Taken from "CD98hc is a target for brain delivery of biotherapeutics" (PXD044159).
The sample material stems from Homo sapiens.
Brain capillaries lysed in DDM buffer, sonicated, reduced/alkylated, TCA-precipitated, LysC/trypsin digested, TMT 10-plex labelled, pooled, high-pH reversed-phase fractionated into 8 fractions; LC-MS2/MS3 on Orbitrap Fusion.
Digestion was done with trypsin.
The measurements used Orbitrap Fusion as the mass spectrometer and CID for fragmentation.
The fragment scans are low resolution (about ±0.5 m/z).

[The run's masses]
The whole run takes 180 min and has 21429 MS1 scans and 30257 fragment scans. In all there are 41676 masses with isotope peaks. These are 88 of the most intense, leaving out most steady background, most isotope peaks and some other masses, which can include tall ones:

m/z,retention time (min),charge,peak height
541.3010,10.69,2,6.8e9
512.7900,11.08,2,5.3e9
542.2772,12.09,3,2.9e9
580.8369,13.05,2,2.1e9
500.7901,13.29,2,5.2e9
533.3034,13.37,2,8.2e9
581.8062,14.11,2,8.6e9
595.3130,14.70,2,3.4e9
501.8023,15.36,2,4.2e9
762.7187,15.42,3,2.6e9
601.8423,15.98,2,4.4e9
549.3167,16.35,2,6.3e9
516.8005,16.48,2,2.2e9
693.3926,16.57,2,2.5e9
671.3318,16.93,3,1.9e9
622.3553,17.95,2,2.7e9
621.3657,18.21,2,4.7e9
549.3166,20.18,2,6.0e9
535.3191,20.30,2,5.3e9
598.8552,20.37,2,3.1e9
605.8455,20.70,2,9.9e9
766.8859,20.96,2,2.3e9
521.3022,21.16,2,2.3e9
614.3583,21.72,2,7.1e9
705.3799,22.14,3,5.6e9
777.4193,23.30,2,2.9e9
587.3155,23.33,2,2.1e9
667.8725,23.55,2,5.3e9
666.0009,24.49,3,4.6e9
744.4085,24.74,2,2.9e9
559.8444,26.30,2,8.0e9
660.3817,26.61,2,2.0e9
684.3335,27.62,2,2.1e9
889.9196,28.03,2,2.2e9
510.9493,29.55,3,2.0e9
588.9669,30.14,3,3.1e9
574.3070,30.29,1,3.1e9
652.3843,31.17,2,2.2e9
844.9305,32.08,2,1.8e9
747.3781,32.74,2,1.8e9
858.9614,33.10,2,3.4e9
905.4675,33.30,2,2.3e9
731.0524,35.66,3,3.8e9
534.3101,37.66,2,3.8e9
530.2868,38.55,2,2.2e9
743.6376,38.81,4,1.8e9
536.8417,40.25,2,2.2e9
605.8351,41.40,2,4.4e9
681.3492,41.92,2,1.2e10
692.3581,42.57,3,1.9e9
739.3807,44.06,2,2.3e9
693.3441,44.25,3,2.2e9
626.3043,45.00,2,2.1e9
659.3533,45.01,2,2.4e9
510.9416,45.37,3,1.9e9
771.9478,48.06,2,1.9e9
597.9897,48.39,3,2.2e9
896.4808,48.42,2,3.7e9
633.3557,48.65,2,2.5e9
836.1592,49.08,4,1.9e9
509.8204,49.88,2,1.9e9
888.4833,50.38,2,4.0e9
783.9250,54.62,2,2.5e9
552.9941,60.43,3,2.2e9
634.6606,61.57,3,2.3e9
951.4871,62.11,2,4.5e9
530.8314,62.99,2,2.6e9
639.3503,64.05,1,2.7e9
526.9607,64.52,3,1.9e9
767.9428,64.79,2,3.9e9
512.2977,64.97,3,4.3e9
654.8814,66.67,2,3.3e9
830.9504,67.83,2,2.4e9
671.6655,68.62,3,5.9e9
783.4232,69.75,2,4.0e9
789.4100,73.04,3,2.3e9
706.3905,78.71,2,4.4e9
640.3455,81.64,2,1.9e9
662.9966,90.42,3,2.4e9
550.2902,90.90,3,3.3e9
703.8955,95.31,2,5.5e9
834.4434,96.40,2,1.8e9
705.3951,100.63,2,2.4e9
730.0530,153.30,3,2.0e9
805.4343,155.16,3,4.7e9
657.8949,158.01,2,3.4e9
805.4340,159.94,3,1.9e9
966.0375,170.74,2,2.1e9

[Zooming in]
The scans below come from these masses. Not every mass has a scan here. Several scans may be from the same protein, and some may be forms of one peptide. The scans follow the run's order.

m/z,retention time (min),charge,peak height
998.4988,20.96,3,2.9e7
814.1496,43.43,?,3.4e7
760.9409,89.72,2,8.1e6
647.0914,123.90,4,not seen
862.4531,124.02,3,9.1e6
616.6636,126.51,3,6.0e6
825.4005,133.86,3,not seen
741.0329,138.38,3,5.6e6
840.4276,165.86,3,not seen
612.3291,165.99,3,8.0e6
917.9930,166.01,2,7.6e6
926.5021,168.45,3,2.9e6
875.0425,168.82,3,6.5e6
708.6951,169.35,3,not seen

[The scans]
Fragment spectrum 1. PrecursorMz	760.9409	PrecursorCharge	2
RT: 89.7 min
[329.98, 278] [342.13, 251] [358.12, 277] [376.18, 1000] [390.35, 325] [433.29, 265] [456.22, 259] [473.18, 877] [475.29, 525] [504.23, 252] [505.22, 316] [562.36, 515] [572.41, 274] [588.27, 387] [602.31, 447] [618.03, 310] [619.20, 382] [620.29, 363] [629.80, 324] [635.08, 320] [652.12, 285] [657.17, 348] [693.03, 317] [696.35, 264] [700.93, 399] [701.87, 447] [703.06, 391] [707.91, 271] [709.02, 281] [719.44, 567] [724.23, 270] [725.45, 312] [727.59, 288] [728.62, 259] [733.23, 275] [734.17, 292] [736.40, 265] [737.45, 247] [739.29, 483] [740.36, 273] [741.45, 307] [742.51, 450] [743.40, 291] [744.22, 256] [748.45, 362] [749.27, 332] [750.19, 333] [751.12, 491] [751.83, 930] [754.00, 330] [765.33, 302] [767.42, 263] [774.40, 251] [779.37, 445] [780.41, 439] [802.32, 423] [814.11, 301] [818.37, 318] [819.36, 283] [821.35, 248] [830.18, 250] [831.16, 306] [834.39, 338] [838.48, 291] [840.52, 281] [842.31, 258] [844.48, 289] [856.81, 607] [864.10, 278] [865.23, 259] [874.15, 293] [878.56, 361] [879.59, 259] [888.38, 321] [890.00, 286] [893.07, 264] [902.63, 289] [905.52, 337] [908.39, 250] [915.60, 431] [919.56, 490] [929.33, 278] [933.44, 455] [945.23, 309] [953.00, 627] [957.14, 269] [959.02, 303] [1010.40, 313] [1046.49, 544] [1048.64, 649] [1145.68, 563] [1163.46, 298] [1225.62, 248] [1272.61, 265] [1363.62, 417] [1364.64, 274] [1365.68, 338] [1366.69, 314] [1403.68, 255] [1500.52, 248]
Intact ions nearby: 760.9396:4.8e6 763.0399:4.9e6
Hits:
1) (+229.16)-QDETVMLVK(+229.16) (high, 99%)
Source protein: Reticulon-4 (RTN4, Q9NQC3)
Explained peaks:
- y1, 376.18
- p-H2O 2+, 751.83
- b2, 473.18
- y7, 1048.64
- y4, 719.44
- b7, 1046.49
- y2, 475.29
- y6, 919.56
- b6, 933.44
- b3, 602.31
- b5, 802.32
- y3, 588.27
- y5, 818.37
- b1, 358.12
- b2-NH3, 456.22
- a5, 774.40

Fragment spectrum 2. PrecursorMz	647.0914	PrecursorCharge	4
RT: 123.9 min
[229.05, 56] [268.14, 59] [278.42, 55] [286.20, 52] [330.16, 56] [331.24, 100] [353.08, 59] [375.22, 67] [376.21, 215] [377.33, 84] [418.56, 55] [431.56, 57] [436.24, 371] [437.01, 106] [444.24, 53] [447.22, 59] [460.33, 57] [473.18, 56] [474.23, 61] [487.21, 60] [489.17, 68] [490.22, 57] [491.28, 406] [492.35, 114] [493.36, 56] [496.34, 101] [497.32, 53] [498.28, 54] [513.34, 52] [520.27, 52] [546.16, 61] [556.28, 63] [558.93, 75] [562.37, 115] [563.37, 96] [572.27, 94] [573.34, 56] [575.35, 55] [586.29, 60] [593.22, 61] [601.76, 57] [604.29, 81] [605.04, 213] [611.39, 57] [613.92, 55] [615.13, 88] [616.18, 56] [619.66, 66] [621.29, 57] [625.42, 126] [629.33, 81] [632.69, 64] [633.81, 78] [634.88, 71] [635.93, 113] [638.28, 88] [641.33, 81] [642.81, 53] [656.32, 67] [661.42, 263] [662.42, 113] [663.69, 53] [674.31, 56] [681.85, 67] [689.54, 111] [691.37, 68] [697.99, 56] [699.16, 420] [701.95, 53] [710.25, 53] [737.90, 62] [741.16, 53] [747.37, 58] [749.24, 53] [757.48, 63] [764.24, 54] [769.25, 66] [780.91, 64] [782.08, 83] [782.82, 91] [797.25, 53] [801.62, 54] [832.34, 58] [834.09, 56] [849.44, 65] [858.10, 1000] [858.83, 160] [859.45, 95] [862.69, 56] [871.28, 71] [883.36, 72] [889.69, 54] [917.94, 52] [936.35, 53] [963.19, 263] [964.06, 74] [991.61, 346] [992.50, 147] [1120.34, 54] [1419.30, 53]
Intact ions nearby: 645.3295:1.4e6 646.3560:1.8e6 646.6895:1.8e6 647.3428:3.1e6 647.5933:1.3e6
Hits:
1) (+229.16)-DVAFTVGEGEDHDIPIGIDK(+229.16) (high, 99%)
Source protein: Peptidyl-prolyl cis-trans isomerase FKBP5 (FKBP5, Q13451)
Explained peaks:
- b14 2+, 858.10
- y2, 491.28
- y6 2+, 436.24
- b17 2+, 991.61
- y4, 661.42
- b16 2+, 963.19
- y1, 376.21
- y2 M+1, 492.35
- y4 2+, 331.24
- y3, 604.29
- y5-NH3, 757.48
- a3, 487.21
- y13 2+, 834.09
- b2, 444.24

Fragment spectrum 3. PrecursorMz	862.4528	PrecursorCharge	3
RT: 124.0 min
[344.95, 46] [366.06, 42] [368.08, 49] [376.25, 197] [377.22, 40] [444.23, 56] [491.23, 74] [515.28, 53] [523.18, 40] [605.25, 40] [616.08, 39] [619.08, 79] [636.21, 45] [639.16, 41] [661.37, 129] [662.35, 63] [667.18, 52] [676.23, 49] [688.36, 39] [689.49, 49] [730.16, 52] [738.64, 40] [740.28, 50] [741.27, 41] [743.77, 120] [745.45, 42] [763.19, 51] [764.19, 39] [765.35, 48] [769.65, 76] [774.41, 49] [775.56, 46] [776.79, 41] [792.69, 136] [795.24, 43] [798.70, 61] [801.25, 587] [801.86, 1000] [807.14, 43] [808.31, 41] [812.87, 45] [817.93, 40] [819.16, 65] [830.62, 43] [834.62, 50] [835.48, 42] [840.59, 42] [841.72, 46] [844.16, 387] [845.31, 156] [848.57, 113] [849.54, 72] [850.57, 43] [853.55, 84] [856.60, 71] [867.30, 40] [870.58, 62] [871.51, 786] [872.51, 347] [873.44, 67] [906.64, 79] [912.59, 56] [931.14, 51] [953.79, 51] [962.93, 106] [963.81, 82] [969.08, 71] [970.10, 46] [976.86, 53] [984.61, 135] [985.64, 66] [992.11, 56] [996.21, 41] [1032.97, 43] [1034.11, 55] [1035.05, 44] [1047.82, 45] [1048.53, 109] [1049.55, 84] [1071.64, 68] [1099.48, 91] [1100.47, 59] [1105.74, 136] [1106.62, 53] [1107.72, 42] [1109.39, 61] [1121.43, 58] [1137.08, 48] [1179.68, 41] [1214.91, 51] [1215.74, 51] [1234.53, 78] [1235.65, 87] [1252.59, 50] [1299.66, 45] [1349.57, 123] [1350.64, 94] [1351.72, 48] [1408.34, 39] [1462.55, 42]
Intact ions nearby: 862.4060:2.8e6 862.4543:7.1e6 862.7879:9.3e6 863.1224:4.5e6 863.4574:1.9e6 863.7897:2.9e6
Same neutral mass as scan 2, at another charge and at about the same time. The peaks in common include that scan's b2, y1, y2 and y4.
Hits:
1) (+229.16)-DVAFTVGEGEDHDIPIGIDK(+229.16) (high, 99%)
Source protein: Peptidyl-prolyl cis-trans isomerase FKBP5 (FKBP5, Q13451)
Explained peaks:
- b13 2+, 801.86
- y6, 871.51
- y6 M+1, 872.51
- y1, 376.25
- b19 2+, 1105.74
- y7, 984.61
- y4, 661.37
- b11, 1349.57
- b12 2+, 743.77
- b8, 1048.53
- b16 2+ or y16 2+, 962.93
- b11 M+1, 1350.64
- y8, 1099.48
- y14-H2O 2+ or y6-H2O, 853.55
- b8 M+1, 1049.55
- b10, 1234.53
- y2, 491.23
- y18 2+, 1071.64
- y7 M+1, 985.64
- y8 M+1, 1100.47
- b2, 444.23
- b3, 515.28
- y5, 774.41
- y1 M+1, 377.22

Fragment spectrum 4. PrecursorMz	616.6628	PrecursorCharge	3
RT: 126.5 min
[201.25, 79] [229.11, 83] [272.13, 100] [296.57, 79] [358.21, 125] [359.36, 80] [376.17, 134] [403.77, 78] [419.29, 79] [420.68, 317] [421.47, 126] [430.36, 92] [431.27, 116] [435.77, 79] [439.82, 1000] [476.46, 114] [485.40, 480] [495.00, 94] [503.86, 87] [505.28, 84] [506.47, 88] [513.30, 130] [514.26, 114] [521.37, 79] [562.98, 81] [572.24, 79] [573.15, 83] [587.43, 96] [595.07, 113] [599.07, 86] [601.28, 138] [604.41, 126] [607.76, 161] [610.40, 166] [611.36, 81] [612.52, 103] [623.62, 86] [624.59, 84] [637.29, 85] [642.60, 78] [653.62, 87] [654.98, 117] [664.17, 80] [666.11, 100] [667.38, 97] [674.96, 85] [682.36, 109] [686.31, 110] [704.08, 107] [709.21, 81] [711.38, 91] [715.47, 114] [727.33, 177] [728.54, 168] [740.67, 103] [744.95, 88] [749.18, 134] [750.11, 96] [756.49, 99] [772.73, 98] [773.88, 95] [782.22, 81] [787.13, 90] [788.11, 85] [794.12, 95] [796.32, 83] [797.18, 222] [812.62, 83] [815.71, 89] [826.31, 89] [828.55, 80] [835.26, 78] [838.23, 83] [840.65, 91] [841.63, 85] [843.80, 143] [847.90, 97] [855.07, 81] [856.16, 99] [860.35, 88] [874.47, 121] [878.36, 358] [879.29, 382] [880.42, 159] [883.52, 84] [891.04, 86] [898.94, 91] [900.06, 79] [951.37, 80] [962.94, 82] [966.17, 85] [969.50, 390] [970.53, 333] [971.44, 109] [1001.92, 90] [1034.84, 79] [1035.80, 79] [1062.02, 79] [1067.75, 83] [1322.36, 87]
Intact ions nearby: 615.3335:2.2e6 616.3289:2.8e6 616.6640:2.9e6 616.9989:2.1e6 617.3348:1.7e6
Hits:
1) (+229.16)-ENSAPLEENTTGK(+229.16) (low, 55%)
2) (+229.16)-AVLVDLEPGTM(+15.99)DSVR at M+1 (very low, 15%)
Different peptides fit this precursor.
Source protein: Zinc finger protein 131 (ZNF131, P52739), if the peptide is right
Explained peaks for the leading candidate:
- y6 2+, 439.82
- b7 2+, 485.40
- y6, 878.36
- y1, 376.17
- y5, 749.18
- y1-H2O, 358.21

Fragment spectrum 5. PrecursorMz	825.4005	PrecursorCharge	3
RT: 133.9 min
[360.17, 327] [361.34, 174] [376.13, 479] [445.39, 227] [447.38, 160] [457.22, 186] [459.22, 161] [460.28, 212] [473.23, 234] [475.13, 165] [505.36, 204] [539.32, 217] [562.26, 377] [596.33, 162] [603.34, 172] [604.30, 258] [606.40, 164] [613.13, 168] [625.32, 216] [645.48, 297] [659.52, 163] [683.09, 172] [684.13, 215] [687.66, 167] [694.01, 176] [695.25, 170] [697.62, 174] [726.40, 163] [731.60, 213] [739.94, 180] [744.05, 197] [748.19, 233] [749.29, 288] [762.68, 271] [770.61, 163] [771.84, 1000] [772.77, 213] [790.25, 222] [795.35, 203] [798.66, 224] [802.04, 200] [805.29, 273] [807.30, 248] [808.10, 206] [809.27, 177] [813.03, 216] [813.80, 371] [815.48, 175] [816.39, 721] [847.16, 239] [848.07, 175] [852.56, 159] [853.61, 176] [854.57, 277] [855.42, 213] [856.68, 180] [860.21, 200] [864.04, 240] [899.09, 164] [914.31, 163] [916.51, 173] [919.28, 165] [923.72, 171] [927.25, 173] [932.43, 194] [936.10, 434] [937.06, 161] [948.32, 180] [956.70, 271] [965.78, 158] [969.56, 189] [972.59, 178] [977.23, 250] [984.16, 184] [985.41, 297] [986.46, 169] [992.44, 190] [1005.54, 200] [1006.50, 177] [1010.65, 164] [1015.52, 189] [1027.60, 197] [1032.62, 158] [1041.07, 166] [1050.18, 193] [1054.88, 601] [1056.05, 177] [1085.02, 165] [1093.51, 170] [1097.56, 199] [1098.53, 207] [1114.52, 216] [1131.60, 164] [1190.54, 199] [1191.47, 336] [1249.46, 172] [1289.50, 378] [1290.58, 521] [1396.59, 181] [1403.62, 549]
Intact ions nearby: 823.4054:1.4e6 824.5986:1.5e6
Hits:
1) (+229.16)-NIFGEESNEFTNDWGEK(+229.16) (fairly high, 90%)
Source protein: Inositol polyphosphate 1-phosphatase (INPP1, P49441)
Explained peaks:
- y1, 376.13
- y14 2+, 936.10
- y3, 562.26
- b15 2+, 985.41
- b11 2+, 749.29
- b3, 604.30
- b13 2+, 864.04
- y4, 748.19
- b5, 790.25
- b9 2+, 625.32
- y2, 505.36
- b16 2+, 1050.18
- b2, 457.22
- b10, 1396.59
- b9, 1249.46
- y8 2+, 613.13
- b6, 919.28

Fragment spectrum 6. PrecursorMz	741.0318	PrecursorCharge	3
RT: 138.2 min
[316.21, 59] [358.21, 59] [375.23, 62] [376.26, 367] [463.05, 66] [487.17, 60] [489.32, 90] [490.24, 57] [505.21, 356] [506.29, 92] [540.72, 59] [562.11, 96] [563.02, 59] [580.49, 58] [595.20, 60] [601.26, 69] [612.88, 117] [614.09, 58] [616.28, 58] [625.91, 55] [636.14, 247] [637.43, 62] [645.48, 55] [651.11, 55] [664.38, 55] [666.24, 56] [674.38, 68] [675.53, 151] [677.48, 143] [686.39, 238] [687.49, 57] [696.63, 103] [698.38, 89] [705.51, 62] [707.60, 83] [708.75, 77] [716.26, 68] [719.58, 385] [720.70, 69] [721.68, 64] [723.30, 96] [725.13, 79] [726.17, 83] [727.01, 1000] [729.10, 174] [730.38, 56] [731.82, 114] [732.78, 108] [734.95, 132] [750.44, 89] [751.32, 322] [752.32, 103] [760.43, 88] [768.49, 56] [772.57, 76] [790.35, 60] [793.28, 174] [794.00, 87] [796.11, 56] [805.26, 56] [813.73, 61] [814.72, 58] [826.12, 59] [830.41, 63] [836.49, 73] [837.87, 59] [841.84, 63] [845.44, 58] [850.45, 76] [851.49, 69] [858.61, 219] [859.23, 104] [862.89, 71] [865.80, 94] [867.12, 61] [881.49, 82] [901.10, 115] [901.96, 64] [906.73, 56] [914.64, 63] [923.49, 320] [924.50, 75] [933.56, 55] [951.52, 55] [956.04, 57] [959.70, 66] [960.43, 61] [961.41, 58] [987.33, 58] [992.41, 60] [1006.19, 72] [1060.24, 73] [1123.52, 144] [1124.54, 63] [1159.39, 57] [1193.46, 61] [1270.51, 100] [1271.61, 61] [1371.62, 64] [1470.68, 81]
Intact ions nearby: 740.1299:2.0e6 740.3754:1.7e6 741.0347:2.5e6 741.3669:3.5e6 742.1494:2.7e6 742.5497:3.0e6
Hits:
1) (+229.16)-QPQDFDYFTVDMEK(+229.16) (high, 99%)
Source protein: Membrane-associated guanylate kinase, WW and PDZ domain-containing protein 2 (MAGI2, Q86UL8)
Explained peaks:
- b10-H2O 2+, 727.01
- y1, 376.26
- y2, 505.21
- y4, 751.32
- b13 2+, 923.49
- b8 2+ or y3, 636.14
- b9 2+, 686.39
- b11 2+, 793.28
- b7, 1123.52
- b9-H2O 2+, 677.48
- p-H2O 3+, 734.95
- b12 2+, 859.23
- y4 M+1, 752.32
- b8, 1270.51
- b7 2+, 562.11
- y2 M+1, 506.29
- b4, 698.38
- b10, 1470.68
- y5, 850.45
- b9, 1371.62
- b7 M+1, 1124.54
- b6, 960.43
- b8 M+1, 1271.61
- b5, 845.44
- y6, 951.52

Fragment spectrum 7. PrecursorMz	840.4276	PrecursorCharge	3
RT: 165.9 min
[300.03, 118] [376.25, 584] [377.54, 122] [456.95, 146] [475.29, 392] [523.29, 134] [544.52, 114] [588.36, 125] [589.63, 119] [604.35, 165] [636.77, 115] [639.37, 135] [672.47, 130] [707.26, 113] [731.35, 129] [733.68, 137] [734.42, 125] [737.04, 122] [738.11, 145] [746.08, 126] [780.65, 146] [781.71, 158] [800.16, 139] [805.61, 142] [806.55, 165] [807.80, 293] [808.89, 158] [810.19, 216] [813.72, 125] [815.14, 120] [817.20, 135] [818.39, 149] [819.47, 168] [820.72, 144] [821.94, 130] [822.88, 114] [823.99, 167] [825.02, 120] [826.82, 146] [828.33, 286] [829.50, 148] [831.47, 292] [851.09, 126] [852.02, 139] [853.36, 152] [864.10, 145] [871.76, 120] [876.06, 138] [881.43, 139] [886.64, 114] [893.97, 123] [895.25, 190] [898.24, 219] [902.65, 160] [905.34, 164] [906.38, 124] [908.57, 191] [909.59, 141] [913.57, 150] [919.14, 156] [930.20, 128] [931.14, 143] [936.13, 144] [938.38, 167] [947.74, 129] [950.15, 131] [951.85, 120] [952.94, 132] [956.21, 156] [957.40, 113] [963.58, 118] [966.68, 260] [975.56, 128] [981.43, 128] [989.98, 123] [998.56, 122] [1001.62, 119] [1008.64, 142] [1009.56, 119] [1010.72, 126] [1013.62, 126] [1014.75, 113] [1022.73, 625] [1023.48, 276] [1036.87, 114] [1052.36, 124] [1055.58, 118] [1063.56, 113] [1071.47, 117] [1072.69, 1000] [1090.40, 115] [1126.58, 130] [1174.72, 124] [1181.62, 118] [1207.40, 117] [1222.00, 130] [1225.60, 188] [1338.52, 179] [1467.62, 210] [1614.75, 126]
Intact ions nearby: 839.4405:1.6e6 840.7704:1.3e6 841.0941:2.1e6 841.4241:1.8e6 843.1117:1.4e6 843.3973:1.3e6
Hits:
1) (+229.16)-MDQGNYTSVLEFSDDIVK(+229.16) (high, 99%)
Source protein: Histone-lysine N-methyltransferase 2A (KMT2A, Q03164)
Explained peaks:
- b17 2+, 1072.69
- y16 2+, 1022.73
- y1, 376.25
- y2, 475.29
- b12 2+, 807.80
- b15 2+, 966.68
- b11, 1467.62
- b9, 1225.60
- b10, 1338.52
- b6, 938.38
- b3 or b9-H2O 2+, 604.35
- y6, 905.34
- y5, 818.39
- b8, 1126.58
- y14 2+, 930.20
- b12, 1614.75
- b11 2+, 734.42
- y3, 588.36
- y7, 1052.36
- y8, 1181.62

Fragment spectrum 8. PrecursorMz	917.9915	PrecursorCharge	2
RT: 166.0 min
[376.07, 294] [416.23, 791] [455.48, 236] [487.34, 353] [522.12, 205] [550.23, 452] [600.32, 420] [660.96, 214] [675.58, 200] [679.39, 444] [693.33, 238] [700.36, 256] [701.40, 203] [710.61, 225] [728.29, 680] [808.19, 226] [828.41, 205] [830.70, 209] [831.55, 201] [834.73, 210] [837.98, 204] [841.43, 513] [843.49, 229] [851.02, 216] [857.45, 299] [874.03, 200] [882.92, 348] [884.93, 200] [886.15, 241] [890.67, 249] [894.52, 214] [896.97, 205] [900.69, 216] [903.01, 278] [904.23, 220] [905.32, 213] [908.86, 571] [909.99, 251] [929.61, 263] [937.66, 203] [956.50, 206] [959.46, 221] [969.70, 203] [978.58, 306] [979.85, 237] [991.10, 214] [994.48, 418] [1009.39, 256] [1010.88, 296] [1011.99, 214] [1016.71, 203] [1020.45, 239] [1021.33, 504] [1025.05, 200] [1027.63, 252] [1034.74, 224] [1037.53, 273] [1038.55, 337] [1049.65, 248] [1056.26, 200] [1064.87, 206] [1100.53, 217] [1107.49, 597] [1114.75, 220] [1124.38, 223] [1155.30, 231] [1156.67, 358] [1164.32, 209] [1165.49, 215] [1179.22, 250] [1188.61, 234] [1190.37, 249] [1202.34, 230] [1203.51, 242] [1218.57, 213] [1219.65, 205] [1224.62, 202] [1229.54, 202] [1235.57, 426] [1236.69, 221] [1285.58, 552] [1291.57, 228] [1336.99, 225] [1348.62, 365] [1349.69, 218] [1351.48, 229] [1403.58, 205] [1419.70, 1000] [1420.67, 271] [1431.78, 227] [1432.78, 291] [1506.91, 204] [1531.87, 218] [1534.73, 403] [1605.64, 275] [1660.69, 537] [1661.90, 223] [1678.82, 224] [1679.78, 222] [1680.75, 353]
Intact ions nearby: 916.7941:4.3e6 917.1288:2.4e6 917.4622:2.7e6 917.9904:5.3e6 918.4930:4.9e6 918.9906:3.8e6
Hits:
1) (+229.16)-ADALQLSVEEFVER (high, 99%)
Source protein: Bifunctional arginine demethylase and lysyl-hydroxylase JMJD6 (JMJD6, Q6NYC1)
Explained peaks:
- y12, 1419.70
- b2, 416.23
- b5, 728.29
- y9, 1107.49
- p-H2O 2+, 908.86
- b10, 1285.58
- b13, 1660.69
- b6, 841.43
- y4, 550.23
- y5, 679.39
- y10, 1235.57
- b4, 600.32
- y8, 994.48
- y13, 1534.73
- y11, 1348.62
- b9, 1156.67
- b3, 487.34
- b11, 1432.78
- y12 M+1, 1420.67
- a5, 700.36
- b8, 1027.63
- y6, 808.19
- y10 M+1, 1236.69
- b12, 1531.87
- y11 M+1, 1349.69
- y10-NH3, 1218.57
- y10-NH3 M+1, 1219.65

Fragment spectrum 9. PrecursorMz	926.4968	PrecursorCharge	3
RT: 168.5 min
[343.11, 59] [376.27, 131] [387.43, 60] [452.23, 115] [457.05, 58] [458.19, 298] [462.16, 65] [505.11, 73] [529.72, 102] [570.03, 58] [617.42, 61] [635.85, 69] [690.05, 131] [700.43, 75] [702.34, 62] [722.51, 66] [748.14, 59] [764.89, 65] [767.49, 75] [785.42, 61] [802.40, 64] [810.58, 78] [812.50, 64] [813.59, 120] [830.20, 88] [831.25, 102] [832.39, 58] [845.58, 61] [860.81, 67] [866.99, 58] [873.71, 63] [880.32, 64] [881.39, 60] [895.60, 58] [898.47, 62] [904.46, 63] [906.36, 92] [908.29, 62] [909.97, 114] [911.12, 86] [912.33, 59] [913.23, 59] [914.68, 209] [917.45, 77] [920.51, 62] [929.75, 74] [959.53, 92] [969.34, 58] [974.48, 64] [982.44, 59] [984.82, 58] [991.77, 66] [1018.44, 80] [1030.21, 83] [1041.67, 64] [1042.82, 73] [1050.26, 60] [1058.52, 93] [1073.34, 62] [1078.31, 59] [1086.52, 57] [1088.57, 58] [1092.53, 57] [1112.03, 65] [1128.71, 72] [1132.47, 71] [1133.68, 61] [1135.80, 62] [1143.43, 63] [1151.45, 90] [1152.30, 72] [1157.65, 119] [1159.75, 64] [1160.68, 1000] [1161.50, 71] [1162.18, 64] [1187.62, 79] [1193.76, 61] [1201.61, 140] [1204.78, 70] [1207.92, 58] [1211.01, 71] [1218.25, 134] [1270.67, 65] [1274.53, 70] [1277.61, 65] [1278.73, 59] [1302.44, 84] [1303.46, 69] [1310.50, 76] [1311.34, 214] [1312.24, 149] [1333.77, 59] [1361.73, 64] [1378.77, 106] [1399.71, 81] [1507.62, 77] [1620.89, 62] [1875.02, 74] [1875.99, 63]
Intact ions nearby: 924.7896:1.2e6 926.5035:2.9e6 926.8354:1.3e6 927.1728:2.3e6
Hits:
1) (+229.16)-LDPFQEVVLESSSVDELREK(+229.16) (fairly high, 90%)
Source protein: Ubiquitin carboxyl-terminal hydrolase 47 (USP47, Q96K76)
Explained peaks:
- y18 2+, 1160.68
- b2, 458.19
- b19 2+, 1201.61
- y19 2+, 1218.25
- y1, 376.27
- y10 2+, 690.05
- b8, 1157.65
- y5 2+, 452.23
- y14 2+, 909.97
- y10, 1378.77
- b13 2+, 831.25
- b7 2+, 529.72
- b7, 1058.52
- b6, 959.53
- b10, 1399.71
- y8-NH3, 1187.62
- b10 2+, 700.43
- b15, 1875.02
- y8, 1204.78
- y17 2+, 1112.03
- b9, 1270.67
- y15 2+, 974.48
- y10-NH3, 1361.73
- b15 M+1, 1875.99
- b4, 702.34
- y12, 1620.89

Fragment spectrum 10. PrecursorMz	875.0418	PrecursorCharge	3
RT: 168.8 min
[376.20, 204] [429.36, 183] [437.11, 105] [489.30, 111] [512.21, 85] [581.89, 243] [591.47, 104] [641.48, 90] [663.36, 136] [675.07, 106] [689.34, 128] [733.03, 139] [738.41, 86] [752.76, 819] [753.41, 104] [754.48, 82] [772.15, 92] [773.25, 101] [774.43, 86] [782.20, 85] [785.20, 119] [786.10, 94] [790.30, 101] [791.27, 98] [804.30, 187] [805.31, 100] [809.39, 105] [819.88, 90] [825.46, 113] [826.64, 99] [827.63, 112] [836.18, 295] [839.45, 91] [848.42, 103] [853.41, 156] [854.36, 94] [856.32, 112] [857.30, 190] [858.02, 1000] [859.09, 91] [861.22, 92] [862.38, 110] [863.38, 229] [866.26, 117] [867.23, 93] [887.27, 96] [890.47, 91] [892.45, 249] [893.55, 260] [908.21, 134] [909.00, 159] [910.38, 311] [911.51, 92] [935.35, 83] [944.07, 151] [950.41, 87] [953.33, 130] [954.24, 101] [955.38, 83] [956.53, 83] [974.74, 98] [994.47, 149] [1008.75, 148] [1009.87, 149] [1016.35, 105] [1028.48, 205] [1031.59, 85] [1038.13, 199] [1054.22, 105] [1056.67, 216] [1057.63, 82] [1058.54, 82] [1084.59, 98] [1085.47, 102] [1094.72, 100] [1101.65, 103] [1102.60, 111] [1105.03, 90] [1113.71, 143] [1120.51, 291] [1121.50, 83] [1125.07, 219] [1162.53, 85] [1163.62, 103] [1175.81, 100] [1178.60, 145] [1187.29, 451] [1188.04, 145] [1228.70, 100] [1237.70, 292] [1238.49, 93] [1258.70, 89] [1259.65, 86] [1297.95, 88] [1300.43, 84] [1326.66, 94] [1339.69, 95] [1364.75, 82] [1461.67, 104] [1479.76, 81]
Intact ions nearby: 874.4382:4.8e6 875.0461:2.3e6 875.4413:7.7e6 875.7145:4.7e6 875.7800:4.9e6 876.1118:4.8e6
Hits:
1) (+229.16)-AQPYDPNFYDETYDYGGFTM (fairly high, 90%)
Source protein: Heterogeneous nuclear ribonucleoprotein K (HNRNPK, P61978)
Explained peaks:
- b18 2+, 1187.29
- y15 2+, 910.38
- b12 2+, 836.18
- b19 2+, 1237.70
- b15 2+, 1056.67
- b5, 804.30
- b2, 429.36
- b17 2+, 1113.71
- y8, 953.33
- b4, 689.34
- y12, 1461.67
- y8 M+1, 954.24
- y7, 790.30
- b5 M+1, 805.31
- y5, 512.21
- b8, 1162.53

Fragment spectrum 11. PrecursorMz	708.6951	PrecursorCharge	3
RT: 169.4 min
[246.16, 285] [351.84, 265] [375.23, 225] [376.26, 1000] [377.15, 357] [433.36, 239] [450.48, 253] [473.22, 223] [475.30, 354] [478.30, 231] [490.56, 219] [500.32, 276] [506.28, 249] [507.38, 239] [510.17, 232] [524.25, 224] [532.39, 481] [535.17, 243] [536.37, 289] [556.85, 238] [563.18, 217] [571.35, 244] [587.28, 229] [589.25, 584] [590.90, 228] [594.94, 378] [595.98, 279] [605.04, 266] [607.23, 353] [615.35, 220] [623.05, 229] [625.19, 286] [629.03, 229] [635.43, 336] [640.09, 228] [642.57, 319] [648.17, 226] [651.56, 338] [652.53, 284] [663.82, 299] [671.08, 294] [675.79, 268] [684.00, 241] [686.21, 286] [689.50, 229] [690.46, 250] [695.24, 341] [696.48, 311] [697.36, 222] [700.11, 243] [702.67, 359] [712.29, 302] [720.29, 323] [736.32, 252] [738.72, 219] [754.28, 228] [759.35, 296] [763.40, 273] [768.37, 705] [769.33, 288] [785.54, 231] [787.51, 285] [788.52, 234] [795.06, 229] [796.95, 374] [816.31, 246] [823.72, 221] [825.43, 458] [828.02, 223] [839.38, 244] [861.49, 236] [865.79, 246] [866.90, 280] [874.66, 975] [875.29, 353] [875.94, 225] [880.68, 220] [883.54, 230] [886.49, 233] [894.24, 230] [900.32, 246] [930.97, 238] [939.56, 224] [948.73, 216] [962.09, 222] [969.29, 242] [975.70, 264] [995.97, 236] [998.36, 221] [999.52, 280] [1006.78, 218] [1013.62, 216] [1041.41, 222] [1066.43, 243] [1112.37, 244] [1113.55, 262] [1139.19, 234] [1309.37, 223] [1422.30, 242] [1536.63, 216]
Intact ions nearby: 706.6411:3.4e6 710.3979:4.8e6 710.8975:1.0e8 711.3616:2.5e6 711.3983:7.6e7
Hits:
1) SYEGEEDTPMGLLLGGVK(+229.16) (fairly high, 90%)
Source protein: Ubiquitin carboxyl-terminal hydrolase 47 (USP47, Q96K76)
Explained peaks:
- y1, 376.26
- b17 2+, 874.66
- b14 2+, 768.37
- y4, 589.25
- y3, 532.39
- b16 2+, 825.43
- b15 2+, 796.95
- y1 M+1, 377.15
- y2, 475.30
- y10 2+, 607.23
- b6, 695.24
- b13 2+, 712.29
- b14-H2O 2+, 759.35
- y5 2+, 351.84
- b16-H2O 2+, 816.31
- y4-H2O, 571.35

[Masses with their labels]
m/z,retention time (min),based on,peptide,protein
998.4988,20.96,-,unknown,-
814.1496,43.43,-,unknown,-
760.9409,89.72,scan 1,(+229.16)-QDETVMLVK(+229.16),RTN4
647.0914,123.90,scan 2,(+229.16)-DVAFTVGEGEDHDIPIGIDK(+229.16),FKBP5
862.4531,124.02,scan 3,(+229.16)-DVAFTVGEGEDHDIPIGIDK(+229.16),FKBP5
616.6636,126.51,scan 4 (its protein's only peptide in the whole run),(+229.16)-ENSAPLEENTTGK(+229.16) (uncertain),"ZNF131, if the peptide is right (rests on one peptide)"
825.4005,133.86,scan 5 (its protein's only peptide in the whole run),(+229.16)-NIFGEESNEFTNDWGEK(+229.16),INPP1 (rests on one peptide)
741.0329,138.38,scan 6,(+229.16)-QPQDFDYFTVDMEK(+229.16),MAGI2
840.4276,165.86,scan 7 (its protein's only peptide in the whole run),(+229.16)-MDQGNYTSVLEFSDDIVK(+229.16),KMT2A (rests on one peptide)
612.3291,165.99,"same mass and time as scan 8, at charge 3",(+229.16)-ADALQLSVEEFVER,JMJD6
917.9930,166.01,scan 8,(+229.16)-ADALQLSVEEFVER,JMJD6
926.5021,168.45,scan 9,(+229.16)-LDPFQEVVLESSSVDELREK(+229.16),USP47
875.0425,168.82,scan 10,(+229.16)-AQPYDPNFYDETYDYGGFTM,HNRNPK
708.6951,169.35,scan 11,SYEGEEDTPMGLLLGGVK(+229.16),USP47

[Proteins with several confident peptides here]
- Scans 9 and 11: 2 peptides of Ubiquitin carboxyl-terminal hydrolase 47 (USP47, Q96K76). These scans cover residues 671-688 and 1239-1258 of its 1375 residues.